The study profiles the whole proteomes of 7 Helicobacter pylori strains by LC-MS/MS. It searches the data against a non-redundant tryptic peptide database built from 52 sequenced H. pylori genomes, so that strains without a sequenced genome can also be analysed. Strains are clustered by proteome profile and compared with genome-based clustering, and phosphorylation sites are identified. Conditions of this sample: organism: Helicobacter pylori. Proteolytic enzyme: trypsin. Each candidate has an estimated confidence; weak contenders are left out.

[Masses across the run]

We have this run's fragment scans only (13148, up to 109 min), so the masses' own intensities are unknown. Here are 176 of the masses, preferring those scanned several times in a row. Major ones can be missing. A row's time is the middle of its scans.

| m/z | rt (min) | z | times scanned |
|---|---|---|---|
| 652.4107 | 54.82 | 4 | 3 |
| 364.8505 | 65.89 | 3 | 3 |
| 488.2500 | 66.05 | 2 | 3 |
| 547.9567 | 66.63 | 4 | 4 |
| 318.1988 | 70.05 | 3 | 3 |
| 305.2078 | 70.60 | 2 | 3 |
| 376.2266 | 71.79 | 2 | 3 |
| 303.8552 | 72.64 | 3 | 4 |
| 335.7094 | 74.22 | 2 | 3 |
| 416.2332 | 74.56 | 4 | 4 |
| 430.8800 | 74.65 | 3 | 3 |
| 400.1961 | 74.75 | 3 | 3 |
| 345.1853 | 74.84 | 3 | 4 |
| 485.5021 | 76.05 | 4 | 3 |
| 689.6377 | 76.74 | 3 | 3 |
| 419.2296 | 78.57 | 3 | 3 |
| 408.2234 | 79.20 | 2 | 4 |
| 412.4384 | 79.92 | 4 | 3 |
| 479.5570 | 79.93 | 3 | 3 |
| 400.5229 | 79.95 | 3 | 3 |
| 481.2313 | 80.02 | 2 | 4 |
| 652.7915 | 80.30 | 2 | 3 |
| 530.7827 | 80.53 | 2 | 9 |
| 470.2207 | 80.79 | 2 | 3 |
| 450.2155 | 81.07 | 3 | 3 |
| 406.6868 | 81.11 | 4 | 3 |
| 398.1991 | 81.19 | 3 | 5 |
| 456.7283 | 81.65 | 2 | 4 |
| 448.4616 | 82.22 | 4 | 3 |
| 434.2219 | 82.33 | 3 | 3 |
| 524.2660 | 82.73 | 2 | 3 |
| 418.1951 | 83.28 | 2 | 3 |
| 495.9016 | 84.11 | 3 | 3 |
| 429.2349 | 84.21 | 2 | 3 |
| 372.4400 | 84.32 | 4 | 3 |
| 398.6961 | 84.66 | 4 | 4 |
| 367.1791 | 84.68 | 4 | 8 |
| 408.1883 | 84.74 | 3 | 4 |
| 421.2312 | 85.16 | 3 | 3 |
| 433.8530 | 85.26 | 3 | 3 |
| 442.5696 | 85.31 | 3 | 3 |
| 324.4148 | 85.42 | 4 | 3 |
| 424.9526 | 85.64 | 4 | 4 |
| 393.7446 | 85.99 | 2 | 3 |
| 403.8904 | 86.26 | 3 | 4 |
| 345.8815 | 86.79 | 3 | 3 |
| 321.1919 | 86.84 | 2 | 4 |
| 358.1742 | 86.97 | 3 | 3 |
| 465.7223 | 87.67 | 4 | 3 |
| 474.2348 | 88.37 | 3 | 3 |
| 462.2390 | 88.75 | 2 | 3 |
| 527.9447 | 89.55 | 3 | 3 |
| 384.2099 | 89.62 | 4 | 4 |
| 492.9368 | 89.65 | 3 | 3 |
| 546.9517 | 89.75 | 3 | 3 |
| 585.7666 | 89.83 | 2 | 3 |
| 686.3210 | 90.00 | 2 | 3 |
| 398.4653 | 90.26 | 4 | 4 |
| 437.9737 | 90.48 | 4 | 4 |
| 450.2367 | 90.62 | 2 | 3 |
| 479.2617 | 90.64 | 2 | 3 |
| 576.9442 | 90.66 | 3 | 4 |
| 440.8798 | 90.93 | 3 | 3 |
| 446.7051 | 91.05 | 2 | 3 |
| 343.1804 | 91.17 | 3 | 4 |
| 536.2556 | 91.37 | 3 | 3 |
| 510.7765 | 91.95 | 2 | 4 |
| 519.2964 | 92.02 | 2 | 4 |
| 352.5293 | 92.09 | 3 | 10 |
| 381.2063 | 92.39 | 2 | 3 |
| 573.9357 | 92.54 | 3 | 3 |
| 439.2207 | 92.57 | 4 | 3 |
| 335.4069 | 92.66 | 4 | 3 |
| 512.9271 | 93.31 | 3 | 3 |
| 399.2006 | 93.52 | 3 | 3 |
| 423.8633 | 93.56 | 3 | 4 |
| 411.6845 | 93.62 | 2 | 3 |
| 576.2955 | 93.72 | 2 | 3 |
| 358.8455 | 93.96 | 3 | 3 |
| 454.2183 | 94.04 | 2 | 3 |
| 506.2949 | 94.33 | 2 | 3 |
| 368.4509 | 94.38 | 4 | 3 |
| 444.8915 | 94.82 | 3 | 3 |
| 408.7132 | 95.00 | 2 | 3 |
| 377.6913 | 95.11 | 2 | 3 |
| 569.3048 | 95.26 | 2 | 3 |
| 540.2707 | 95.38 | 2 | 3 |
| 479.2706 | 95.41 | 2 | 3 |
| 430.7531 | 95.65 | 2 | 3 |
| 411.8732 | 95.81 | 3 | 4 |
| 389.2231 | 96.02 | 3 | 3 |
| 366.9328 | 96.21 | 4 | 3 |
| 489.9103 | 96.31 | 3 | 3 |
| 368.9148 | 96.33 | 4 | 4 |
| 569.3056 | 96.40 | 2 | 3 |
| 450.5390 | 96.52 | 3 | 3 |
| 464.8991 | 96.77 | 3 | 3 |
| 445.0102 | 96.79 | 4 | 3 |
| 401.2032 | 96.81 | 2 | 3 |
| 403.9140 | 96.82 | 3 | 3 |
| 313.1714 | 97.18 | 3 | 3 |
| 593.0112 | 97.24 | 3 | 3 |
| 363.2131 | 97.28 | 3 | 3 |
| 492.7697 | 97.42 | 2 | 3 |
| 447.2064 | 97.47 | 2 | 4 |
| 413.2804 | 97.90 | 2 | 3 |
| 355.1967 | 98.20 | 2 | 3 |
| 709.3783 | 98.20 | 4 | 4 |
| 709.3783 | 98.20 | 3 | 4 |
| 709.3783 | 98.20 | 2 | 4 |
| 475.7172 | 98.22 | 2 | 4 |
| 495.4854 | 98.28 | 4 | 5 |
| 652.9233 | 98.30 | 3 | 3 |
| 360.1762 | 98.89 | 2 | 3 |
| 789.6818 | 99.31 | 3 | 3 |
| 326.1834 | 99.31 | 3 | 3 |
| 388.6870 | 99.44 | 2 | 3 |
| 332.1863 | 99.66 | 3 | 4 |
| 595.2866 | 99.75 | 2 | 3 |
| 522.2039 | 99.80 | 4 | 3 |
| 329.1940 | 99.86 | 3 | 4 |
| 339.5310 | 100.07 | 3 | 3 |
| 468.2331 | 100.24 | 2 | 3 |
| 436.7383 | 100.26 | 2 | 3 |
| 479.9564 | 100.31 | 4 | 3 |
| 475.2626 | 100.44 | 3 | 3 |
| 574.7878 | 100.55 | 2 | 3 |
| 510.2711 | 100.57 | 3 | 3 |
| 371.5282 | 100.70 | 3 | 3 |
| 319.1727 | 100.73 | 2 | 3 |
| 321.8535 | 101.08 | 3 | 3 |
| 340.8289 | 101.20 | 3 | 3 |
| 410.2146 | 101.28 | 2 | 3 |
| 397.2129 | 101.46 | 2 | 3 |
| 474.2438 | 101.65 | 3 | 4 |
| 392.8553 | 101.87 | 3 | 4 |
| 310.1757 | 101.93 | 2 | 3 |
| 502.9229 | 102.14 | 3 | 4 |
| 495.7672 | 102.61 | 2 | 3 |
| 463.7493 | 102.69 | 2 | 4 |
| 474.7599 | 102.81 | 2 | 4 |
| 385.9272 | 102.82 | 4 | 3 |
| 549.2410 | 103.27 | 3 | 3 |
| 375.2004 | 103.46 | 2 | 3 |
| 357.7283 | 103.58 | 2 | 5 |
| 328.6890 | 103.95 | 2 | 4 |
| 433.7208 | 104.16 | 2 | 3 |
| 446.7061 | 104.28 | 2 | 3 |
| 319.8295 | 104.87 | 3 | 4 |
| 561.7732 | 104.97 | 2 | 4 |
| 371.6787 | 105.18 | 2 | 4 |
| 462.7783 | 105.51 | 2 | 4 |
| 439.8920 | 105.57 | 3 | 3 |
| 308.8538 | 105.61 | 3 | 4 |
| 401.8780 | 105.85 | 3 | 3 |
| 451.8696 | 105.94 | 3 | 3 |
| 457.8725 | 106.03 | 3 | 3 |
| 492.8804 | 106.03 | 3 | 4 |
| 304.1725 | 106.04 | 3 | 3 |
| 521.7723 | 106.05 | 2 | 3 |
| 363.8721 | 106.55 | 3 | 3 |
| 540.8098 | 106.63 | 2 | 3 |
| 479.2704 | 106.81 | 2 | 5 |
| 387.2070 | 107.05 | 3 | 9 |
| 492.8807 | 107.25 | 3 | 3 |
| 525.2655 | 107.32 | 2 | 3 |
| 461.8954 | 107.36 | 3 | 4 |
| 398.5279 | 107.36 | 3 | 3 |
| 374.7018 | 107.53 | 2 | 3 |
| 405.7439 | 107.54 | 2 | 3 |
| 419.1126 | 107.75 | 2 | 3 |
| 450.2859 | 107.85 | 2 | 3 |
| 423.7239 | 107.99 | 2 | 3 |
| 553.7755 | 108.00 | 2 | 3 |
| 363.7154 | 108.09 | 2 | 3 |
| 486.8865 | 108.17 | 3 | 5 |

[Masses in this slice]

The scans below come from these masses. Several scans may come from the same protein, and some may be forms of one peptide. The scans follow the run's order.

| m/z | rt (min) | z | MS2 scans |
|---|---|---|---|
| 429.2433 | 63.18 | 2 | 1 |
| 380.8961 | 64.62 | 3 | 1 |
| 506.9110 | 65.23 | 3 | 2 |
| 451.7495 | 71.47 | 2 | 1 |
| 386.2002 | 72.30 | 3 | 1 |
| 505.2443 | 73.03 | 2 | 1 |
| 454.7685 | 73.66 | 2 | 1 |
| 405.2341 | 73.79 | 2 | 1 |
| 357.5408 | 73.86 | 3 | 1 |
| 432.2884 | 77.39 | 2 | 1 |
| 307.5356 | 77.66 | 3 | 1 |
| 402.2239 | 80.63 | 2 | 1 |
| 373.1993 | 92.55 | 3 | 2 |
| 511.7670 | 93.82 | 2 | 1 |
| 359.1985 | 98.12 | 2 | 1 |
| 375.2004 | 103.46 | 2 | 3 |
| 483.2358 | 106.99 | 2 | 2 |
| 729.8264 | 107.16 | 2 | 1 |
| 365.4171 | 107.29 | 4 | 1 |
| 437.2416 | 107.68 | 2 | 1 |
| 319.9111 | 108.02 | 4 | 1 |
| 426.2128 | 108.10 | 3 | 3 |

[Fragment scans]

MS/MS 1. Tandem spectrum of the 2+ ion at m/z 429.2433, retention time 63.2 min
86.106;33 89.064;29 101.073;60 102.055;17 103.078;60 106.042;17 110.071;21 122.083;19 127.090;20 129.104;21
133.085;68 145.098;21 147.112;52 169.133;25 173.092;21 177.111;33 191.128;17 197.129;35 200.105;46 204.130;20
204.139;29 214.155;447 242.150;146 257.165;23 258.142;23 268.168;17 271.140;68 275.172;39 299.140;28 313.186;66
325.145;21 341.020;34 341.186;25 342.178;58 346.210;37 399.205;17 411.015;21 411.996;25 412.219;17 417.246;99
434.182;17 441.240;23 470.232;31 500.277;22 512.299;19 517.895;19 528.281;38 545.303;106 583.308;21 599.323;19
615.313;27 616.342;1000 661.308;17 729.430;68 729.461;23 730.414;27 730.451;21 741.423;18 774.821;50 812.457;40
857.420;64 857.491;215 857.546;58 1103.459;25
Potential peptides:
- [+57.0215]-ALAQAAQK (prob. 0.85)
From: a variant or close relative of Chaperone protein DnaK (dnaK, P55994)
Peak identities: 129.104 [y1-18], 147.112 [y1], 200.105 [internal-AQ], 214.155 [a2], 242.150 [b2], 258.142 [y2-17], 271.140 [internal-AQA], 275.172 [y2], 313.186 [b3], 342.178 [internal-AQAA], 346.210 [y3], 417.246 [y4], 441.240 [b4], 528.281 [y5-17], 545.303 [y5], 599.323 [y6-17], 616.342 [y6], 729.430 [y7], 857.491 [precursor]

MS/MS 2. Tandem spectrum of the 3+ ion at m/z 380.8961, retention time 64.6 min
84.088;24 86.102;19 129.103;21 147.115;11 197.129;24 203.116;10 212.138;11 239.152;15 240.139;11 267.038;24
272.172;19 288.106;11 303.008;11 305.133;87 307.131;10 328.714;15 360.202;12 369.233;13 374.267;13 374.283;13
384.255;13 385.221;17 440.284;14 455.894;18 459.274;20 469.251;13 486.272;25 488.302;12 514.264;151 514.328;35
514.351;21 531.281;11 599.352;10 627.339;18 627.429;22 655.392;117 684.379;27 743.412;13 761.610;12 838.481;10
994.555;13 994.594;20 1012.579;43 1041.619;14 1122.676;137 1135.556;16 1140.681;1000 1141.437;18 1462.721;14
Potential peptides: unknown

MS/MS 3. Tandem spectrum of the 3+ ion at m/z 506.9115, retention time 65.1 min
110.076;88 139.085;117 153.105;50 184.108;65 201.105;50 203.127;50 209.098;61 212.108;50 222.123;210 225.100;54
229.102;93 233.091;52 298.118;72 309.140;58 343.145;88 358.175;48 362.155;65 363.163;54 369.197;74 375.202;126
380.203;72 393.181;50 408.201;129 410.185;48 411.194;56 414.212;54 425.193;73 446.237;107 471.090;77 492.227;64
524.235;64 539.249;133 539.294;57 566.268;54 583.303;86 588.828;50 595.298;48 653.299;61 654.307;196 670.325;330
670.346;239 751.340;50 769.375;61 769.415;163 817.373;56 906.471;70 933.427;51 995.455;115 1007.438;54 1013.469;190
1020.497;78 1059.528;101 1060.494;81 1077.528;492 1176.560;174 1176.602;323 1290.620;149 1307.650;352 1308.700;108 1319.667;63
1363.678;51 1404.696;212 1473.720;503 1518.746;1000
Potential peptides:
- [+57.0215]-GPMVGNHVSHANNK (prob. 0.80)
From: a variant or close relative of Large ribosomal subunit protein bL28 (rpmB, P66142), if the peptide is right
Peak identities: 184.108 [a2], 212.108 [b2], 343.145 [b3], 358.175 [y3-17], 375.202 [y3], 408.201 [internal-VGNH], 410.185 [internal-SHAN], 446.237 [y4], 566.268 [y5-17], 583.303 [y5], 653.299 [y6-17], 654.307 [y12^2+], 670.325 [y6], 769.415 [y7], 906.471 [y8], 1020.497 [y9], 1059.528 [y10-18], 1060.494 [y10-17], 1077.528 [y10], 1176.602 [y11], 1290.620 [y12-17], 1307.650 [y12], 1404.696 [y13], 1518.746 [precursor]

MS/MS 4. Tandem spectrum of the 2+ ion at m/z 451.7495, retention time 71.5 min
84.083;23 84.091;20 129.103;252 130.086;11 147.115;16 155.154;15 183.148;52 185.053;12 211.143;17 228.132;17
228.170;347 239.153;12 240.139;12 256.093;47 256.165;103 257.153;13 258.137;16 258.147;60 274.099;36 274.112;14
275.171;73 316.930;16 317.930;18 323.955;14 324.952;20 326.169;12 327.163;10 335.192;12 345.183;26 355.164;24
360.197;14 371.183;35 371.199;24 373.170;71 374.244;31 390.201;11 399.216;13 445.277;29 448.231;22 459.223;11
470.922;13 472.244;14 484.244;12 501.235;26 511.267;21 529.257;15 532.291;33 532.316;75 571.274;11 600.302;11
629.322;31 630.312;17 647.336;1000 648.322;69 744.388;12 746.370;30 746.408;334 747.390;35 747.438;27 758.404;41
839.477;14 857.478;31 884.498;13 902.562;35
Potential peptides:
- [+57.0215]-VVDSAVQK (prob. 0.65)
From: Isocitrate dehydrogenase [NADP] (icd, P56063), if the peptide is right
Peak identities: 129.103 [a1], 130.086 [y1-17], 147.115 [y1], 228.170 [a2], 256.165 [b2], 258.147 [y2-17], 275.171 [y2], 371.199 [b3], 373.170 [internal-VDSA], 374.244 [y3], 445.277 [y4], 529.257 [b5], 532.316 [y5], 629.322 [y6-18], 630.312 [y6-17], 647.336 [y6], 746.408 [y7]

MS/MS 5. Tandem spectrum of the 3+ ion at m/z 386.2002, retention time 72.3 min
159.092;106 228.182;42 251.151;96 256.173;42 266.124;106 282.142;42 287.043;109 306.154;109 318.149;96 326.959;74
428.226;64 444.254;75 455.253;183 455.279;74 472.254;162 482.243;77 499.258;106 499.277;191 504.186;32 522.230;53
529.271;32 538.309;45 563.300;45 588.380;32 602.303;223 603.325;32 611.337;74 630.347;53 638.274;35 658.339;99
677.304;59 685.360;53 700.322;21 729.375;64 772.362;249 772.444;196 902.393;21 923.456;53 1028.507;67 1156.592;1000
Potential peptides:
- RVESWAH[+57.0215]SK (prob. 0.90)
From: Fumarate reductase iron-sulfur subunit (frdB, Q9ZMP1)
Peak identities: 159.092 [imm(W)], 228.182 [a2], 256.173 [b2], 428.226 [y3], 472.254 [b4], 482.243 [y4-17], 499.258 [y4], 658.339 [b5], 729.375 [b6], 772.362 [y6], 923.456 [b7], 1156.592 [precursor]

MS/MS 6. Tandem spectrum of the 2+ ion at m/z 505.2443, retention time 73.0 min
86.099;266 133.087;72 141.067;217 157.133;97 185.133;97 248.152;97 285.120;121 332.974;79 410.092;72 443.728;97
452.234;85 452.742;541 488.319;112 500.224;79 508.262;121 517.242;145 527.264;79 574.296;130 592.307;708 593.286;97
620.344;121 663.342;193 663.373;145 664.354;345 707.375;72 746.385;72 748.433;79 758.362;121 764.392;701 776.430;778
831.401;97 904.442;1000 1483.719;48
Potential peptides: no peptide assigned

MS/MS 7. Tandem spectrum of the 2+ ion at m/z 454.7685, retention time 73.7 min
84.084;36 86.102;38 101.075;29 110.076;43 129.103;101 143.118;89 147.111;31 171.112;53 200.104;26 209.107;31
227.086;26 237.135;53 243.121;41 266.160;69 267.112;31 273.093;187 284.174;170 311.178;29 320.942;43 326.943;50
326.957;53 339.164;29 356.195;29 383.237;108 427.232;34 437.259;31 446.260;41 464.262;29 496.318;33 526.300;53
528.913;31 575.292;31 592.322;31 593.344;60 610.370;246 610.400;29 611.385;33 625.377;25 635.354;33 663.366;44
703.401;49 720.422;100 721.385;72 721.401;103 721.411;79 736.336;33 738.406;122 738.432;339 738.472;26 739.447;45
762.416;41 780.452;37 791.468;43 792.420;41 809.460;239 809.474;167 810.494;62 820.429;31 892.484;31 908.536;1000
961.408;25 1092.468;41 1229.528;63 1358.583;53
Potential peptides:
- VAQNIVHK (prob. 0.99)
From: Tumor necrosis factor alpha-inducing protein (B0X41_04815, A0A1V3BF18)
Peak identities: 129.103 [y1-18], 143.118 [a2], 147.111 [y1], 171.112 [b2], 266.160 [y2-18], 284.174 [y2], 356.195 [internal-QNI], 383.237 [y3], 427.232 [internal-AQNI], 446.260 [precursor-17^2+], 464.262 [internal-NIVH], 496.318 [y4], 526.300 [b5], 593.344 [y5-17], 610.370 [y5], 625.377 [b6], 721.401 [y6-17], 738.432 [y6], 762.416 [b7], 809.460 [y7]

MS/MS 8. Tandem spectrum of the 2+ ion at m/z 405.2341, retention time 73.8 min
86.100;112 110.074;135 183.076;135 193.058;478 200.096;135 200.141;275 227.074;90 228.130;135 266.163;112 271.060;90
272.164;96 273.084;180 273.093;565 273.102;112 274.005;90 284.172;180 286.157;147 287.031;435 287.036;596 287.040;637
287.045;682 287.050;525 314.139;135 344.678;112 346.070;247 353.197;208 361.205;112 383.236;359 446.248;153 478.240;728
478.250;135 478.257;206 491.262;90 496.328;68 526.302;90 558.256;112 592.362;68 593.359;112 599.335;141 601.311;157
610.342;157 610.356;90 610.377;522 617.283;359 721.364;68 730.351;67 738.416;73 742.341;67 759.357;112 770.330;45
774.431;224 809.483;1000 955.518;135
Compared with scan 7, this peptide measures about 99.07 Da lighter. Shared peaks include that scan's y2, y3, y4, y5 and y6. Moved by the same mass: that scan's b6 to 526.302 (b5 here).
Potential peptides:
- AQNIVHK (prob. 0.80)
From: Tumor necrosis factor alpha-inducing protein (B0X41_04815, A0A1V3BF18), if the peptide is right
Peak identities: 110.074 [imm(H)], 183.076 [b2-17], 266.163 [y2-18], 284.172 [y2], 286.157 [a3], 361.205 [y6-17^2+], 383.236 [y3], 496.328 [y4], 526.302 [b5], 610.377 [y5], 738.416 [y6]

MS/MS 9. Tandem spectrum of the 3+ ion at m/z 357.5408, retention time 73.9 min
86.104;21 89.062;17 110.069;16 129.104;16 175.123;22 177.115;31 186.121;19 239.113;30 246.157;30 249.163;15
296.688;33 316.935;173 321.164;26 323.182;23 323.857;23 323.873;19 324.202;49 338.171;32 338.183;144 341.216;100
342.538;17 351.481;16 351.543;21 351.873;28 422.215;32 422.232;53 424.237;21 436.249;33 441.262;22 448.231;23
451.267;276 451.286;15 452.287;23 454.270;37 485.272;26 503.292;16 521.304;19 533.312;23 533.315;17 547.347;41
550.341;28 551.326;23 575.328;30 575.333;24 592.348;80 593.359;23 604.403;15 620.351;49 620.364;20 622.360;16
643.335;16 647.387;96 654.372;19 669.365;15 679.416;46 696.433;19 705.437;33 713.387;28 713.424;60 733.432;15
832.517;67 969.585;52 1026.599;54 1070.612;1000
Potential peptides:
- THK[+57.0215]PVIYR (prob. 0.85)
From: Isoleucine--tRNA ligase (ileS, P56456)
Peak identities: 110.069 [imm(H)], 239.113 [b2], 323.857 [y7^3+], 324.202 [y5^2+], 338.183 [y2], 351.543 [precursor-18^3+], 424.237 [b3], 451.267 [y3], 533.312 [y4-17], 550.341 [y4], 620.351 [b5], 647.387 [y5], 733.432 [b6], 832.517 [y6], 1070.612 [precursor]

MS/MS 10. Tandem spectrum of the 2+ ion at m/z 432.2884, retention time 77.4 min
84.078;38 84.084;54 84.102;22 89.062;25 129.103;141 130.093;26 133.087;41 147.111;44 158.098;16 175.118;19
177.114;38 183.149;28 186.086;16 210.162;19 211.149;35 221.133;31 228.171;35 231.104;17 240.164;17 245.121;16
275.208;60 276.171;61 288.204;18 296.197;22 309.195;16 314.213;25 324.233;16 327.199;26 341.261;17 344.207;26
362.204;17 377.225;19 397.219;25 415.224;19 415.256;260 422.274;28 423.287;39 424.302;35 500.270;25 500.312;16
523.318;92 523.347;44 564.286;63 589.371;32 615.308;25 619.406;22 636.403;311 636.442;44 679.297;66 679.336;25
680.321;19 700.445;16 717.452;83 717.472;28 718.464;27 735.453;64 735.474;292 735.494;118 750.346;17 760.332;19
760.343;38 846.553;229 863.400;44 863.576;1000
Potential peptides:
- KVITFKK (prob. 0.99)
From: Large ribosomal subunit protein bL21 (rplU, P56046)
Peak identities: 129.103 [y1-18], 147.111 [y1], 210.162 [b2-18], 228.171 [b2], 275.208 [y2], 324.233 [b3-17], 341.261 [b3], 362.204 [internal-ITF], 422.274 [y3], 423.287 [precursor-18^2+], 523.318 [y4], 589.371 [b5], 636.403 [y5], 700.445 [b6-17], 717.472 [b6], 735.474 [y6], 863.576 [precursor]

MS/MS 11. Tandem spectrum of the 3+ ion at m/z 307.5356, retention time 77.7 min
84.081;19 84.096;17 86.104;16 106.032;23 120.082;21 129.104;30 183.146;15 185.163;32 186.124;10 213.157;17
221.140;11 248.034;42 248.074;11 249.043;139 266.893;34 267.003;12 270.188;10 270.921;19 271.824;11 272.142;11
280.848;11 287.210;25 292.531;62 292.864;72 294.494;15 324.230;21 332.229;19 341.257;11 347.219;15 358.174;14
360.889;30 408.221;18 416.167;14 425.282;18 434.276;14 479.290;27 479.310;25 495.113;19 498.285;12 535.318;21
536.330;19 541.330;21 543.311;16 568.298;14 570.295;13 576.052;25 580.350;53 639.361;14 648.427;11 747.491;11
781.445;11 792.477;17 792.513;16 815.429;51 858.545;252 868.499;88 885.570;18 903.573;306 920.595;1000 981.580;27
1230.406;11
Potential peptides:
- KVITFK[+57.0215]K (prob. 0.25)
- KVITFKK[+57.0215] (prob. 0.15)
The fragments leave the site open.
From: Large ribosomal subunit protein bL21 (rplU, P56046), if the peptide is right
Peak identities for the leading candidate: 84.081 [imm(K-17)], 120.082 [imm(F)], 129.104 [y1-18], 324.230 [b3-17], 332.229 [y2], 341.257 [b3], 347.219 [y5^2+], 425.282 [b4-17], 479.290 [y3], 580.350 [y4], 792.513 [y6], 920.595 [precursor]

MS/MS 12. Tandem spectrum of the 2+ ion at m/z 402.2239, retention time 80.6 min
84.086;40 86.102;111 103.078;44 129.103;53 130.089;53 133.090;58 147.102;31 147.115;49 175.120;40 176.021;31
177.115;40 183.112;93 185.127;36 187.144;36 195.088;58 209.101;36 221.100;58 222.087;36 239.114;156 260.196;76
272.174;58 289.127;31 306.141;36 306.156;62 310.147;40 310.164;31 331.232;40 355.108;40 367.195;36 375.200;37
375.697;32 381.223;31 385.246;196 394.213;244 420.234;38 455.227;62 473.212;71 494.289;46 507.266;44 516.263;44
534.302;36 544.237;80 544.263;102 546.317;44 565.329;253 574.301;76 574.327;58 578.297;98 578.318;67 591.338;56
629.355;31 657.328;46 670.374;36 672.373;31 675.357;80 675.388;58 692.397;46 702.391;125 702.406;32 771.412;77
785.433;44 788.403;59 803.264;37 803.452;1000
Potential peptides:
- THAYALK (prob. 0.95)
From: Thymidylate kinase (tmk, A0A6F8ESA3)
Peak identities: 129.103 [y1-18], 147.115 [y1], 221.100 [b2-18], 239.114 [b2], 260.196 [y2], 310.147 [b3], 331.232 [y3], 473.212 [b4], 494.289 [y4], 565.329 [y5], 657.328 [b6], 702.391 [y6]

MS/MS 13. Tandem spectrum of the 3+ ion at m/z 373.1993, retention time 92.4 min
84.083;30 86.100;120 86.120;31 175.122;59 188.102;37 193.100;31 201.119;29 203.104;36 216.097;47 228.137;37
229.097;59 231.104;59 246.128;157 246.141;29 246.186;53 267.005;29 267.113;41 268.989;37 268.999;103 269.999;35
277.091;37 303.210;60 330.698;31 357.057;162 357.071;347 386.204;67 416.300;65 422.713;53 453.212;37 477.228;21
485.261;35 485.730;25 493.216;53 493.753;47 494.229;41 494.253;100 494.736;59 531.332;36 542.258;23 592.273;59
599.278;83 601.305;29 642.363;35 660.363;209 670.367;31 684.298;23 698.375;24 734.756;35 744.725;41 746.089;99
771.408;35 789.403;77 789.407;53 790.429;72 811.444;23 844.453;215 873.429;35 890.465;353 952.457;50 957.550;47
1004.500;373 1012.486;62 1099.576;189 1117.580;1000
Potential peptides:
- INTEEDIKR (prob. 0.99)
From: Ribonucleoside-diphosphate reductase subunit alpha (nrdA, Q9ZLF9)
Peak identities: 86.100 [imm(L/I)], 175.122 [y1], 228.137 [b2], 303.210 [y2], 386.204 [y6-18^2+], 416.300 [y3], 493.753 [y8-18^2+], 494.253 [y8-17^2+], 531.332 [y4], 642.363 [y5-18], 660.363 [y5], 684.298 [b6-18], 771.408 [y6-18], 789.407 [y6], 873.429 [y7-17], 890.465 [y7], 1004.500 [y8]

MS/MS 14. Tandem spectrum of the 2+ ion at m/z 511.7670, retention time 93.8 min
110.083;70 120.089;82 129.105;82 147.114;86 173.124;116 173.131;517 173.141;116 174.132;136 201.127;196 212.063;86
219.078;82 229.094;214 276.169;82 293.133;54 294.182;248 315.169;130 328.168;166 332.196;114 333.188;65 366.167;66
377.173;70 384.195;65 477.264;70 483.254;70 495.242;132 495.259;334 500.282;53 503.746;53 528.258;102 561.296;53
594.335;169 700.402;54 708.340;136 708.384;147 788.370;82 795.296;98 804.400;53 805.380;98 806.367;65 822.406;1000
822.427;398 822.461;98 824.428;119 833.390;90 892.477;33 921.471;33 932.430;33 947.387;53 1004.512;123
Potential peptides:
- TVNNVYNAK (prob. 0.99)
From: Adhesin-binding fucosylated histo-blood group antigen (babB, Q7WV77)
Peak identities: 147.114 [y1], 173.131 [a2], 201.127 [b2], 229.094 [internal-NN], 315.169 [b3], 332.196 [y3], 495.259 [y4], 594.335 [y5], 708.384 [y6], 788.370 [b7-17], 805.380 [b7], 822.406 [y7], 921.471 [y8]

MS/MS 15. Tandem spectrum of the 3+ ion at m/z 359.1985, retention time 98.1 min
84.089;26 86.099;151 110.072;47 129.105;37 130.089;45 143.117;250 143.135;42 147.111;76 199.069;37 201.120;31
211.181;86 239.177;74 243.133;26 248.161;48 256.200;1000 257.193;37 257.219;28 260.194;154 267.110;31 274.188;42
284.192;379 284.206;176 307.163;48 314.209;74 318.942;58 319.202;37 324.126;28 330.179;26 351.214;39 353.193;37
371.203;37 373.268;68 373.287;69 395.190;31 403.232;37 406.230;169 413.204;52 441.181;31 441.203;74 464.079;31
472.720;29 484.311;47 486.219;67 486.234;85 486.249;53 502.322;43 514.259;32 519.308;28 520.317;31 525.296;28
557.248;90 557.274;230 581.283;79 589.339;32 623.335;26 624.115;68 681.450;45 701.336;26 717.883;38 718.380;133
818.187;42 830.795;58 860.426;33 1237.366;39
Potential peptides:
- RVDDALSATK (prob. 0.90)
From: Chaperonin GroEL (groEL, P42383)
Peak identities: 86.099 [imm(L/I)], 130.089 [y1-17], 147.111 [y1], 248.161 [y2], 307.163 [y9^3+], 319.202 [y3], 353.193 [y7^2+], 371.203 [b3], 406.230 [y4], 486.234 [b4], 519.308 [y5], 557.274 [b5]

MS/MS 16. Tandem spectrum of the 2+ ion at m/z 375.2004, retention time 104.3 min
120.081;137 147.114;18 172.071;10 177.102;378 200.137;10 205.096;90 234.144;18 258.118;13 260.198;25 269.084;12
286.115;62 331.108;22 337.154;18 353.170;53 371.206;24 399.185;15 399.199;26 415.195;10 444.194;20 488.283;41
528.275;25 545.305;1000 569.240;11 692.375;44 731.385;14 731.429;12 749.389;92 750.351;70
Potential peptides:
- GFGNNIK (prob. 0.99)
From: ATP synthase subunit alpha (atpA, P55987)
Peak identities: 120.081 [imm(F)], 147.114 [y1], 172.071 [internal-GN], 177.102 [a2], 205.096 [b2], 260.198 [y2], 286.115 [internal-GNN], 399.199 [internal-GNNI], 488.283 [y4], 528.275 [y5-17], 545.305 [y5], 692.375 [y6]

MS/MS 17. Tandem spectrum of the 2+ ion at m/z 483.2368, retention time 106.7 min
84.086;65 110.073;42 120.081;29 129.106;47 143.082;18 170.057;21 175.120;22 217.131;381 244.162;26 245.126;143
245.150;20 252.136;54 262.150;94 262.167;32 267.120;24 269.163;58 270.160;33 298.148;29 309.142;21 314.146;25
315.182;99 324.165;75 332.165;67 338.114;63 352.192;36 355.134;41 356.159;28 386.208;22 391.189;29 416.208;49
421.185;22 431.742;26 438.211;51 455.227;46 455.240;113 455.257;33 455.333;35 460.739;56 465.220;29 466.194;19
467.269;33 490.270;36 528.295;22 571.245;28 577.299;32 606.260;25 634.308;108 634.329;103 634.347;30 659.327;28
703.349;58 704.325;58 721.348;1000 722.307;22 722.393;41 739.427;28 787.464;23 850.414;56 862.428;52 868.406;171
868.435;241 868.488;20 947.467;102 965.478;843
Potential peptides:
- PFSGSVESR (prob. 0.99)
From: Large ribosomal subunit assembly factor BipA (bipA, O25225)
Peak identities: 120.081 [imm(F)], 175.120 [y1], 217.131 [a2], 245.126 [b2], 262.150 [y2], 314.146 [b3-18], 332.165 [b3], 391.189 [y3], 490.270 [y4], 577.299 [y5], 634.308 [y6], 703.349 [y7-18], 704.325 [b7], 721.348 [y7], 850.414 [y8-18], 868.406 [y8]

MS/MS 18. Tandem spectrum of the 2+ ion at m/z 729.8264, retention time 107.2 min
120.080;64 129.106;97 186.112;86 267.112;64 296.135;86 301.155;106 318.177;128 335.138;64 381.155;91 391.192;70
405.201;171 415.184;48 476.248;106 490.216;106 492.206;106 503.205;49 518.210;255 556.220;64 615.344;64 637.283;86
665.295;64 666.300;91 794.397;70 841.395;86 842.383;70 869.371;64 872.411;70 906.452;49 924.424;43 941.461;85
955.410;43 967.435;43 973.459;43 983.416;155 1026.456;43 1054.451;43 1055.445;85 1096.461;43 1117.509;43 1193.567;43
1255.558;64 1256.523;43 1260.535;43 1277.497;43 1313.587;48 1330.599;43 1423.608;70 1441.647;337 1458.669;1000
Potential peptides:
- [+57.0215]-HEGHFGFNASNGK (prob. 0.35)
- HEGH[+57.0215]FGFNASNGK (prob. 0.25)
- H[+57.0215]EGHFGFNASNGK (prob. 0.05)
The fragments leave the site open.
From: Chaperonin GroEL (groEL, P42383), if the peptide is right
Peak identities for the leading candidate: 120.080 [imm(F)], 296.135 [a2], 301.155 [y3-17], 318.177 [y3], 381.155 [b3], 476.248 [y5], 490.216 [a4], 492.206 [b8^2+], 518.210 [b4], 869.371 [b7], 924.424 [y9-17], 941.461 [y9], 983.416 [b8], 1026.456 [a9], 1054.451 [b9], 1117.509 [y11-18]

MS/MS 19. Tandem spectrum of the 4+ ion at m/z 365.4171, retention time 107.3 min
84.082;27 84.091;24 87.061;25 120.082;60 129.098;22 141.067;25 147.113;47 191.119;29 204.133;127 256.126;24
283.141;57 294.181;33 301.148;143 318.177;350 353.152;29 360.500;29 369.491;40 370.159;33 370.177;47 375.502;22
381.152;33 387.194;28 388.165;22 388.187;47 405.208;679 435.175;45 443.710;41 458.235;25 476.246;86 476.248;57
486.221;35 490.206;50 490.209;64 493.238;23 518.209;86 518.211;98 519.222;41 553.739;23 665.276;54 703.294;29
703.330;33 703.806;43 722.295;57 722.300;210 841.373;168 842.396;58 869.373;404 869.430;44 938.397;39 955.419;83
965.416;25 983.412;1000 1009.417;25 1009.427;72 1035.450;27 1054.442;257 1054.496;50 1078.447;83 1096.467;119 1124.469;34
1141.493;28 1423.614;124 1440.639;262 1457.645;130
Potential peptides:
- [+57.0215]-HEGHFGFNASNGK (prob. 0.70)
From: Chaperonin GroEL (groEL, P42383), if the peptide is right
Peak identities: 84.082 [imm(K-17)], 120.082 [imm(F)], 147.113 [y1], 204.133 [y2], 301.148 [y3-17], 318.177 [y3], 353.152 [a3], 381.152 [b3], 387.194 [y4-18], 388.187 [y4-17], 405.208 [y4], 458.235 [y5-18], 476.246 [y5], 518.211 [b4], 665.276 [b5], 722.300 [b6], 841.373 [a7], 869.373 [b7], 955.419 [a8], 983.412 [b8], 1054.442 [b9], 1141.493 [b10]

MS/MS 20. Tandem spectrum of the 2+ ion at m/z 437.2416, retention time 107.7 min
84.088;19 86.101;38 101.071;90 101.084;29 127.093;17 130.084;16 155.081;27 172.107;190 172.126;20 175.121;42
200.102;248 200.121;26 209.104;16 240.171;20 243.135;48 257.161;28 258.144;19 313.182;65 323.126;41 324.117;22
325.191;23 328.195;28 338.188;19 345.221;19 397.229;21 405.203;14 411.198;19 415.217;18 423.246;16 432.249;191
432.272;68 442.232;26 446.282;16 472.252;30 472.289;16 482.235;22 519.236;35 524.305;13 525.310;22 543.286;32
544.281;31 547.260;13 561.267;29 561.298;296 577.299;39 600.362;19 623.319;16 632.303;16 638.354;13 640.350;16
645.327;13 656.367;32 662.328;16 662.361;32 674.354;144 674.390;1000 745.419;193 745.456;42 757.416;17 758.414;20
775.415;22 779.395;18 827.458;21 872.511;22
Potential peptides:
- [+57.0215]-AALESAVR (prob. 0.85)
From: Enoyl-[acyl-carrier-protein] reductase [NADH] FabI (fabI, O24990)
Peak identities: 101.071 [a1], 172.107 [a2], 175.121 [y1], 200.102 [b2], 243.135 [internal-LE], 257.161 [y2-17], 258.144 [internal-SAV], 313.182 [b3], 328.195 [y3-17], 345.221 [y3], 432.249 [y4], 442.232 [b4], 543.286 [y5-18], 544.281 [y5-17], 561.298 [y5], 656.367 [y6-18], 674.390 [y6], 745.419 [y7]

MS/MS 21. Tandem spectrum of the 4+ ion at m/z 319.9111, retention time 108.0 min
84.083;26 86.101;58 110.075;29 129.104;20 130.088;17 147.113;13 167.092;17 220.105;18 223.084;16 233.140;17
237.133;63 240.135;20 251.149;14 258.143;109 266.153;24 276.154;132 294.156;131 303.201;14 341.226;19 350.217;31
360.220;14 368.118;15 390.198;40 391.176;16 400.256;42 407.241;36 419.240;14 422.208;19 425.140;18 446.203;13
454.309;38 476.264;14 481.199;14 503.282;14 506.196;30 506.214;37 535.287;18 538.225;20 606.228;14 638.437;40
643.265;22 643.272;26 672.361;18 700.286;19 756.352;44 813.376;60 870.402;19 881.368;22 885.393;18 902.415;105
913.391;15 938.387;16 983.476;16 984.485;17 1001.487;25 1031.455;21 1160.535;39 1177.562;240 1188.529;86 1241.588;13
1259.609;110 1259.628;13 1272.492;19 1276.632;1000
Potential peptides:
- [+57.0215]-VHLNLHDDEK (prob. 0.40)
- VH[+57.0215]LNLHDDEK (prob. 0.35)
The fragments leave the site open.
From: Chaperonin GroEL (groEL, P42383), if the peptide is right
Peak identities for the leading candidate: 129.104 [a1], 130.088 [y1-17], 147.113 [y1], 258.143 [y2-18], 276.154 [y2], 294.156 [b2], 368.118 [internal-HDD], 391.176 [y3], 407.241 [b3], 503.282 [b4-18], 506.214 [y4], 643.265 [y5], 756.352 [y6], 870.402 [y7], 983.476 [y8], 984.485 [y8 M+1], 1001.487 [b8], 1276.632 [precursor]

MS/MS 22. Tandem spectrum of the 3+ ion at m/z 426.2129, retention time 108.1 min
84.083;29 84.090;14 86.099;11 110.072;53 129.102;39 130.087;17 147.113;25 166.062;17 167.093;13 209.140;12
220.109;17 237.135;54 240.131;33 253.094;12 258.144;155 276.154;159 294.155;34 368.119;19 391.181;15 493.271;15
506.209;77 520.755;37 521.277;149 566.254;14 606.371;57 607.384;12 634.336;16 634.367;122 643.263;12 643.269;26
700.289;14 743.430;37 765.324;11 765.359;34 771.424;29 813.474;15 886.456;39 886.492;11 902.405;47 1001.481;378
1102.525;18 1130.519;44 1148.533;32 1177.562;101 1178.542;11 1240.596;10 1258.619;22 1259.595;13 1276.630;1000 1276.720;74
Potential peptides: no confident match

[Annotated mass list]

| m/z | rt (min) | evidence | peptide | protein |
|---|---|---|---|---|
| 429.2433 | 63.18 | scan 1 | [+57.0215]-ALAQAAQK | a variant or close relative of dnaK |
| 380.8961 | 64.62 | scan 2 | not assigned | - |
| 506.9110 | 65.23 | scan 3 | [+57.0215]-GPMVGNHVSHANNK (uncertain) | a variant or close relative of rpmB, if the peptide is right |
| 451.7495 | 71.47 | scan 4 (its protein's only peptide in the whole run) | [+57.0215]-VVDSAVQK (uncertain) | icd, if the peptide is right (rests on one peptide) |
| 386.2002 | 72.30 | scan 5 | RVESWAH[+57.0215]SK | frdB |
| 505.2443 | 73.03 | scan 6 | not assigned | - |
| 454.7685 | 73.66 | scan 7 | VAQNIVHK | Tumor necrosis factor alpha-inducing protein (A0A1V3BF18) |
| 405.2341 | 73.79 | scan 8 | AQNIVHK (uncertain) | Tumor necrosis factor alpha-inducing protein (A0A1V3BF18), if the peptide is right |
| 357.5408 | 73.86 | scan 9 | THK[+57.0215]PVIYR | ileS |
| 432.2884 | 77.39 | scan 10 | KVITFKK | rplU |
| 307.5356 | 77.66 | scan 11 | KVITFK[+57.0215]K (only a guess) | rplU, if the peptide is right |
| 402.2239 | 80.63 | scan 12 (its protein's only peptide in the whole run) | THAYALK | tmk (rests on one peptide) |
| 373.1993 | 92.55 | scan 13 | INTEEDIKR | nrdA |
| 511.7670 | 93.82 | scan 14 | TVNNVYNAK | babB |
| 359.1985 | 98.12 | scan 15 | RVDDALSATK | groEL |
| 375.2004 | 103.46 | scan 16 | GFGNNIK | atpA |
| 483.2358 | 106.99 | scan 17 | PFSGSVESR | bipA |
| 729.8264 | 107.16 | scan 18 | [+57.0215]-HEGHFGFNASNGK (only a guess) | groEL, if the peptide is right |
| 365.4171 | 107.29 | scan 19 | [+57.0215]-HEGHFGFNASNGK (uncertain) | groEL, if the peptide is right |
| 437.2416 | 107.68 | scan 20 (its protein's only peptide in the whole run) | [+57.0215]-AALESAVR | fabI (rests on one peptide) |
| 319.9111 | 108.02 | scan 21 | [+57.0215]-VHLNLHDDEK (only a guess) | groEL, if the peptide is right |
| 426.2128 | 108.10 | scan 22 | not assigned | - |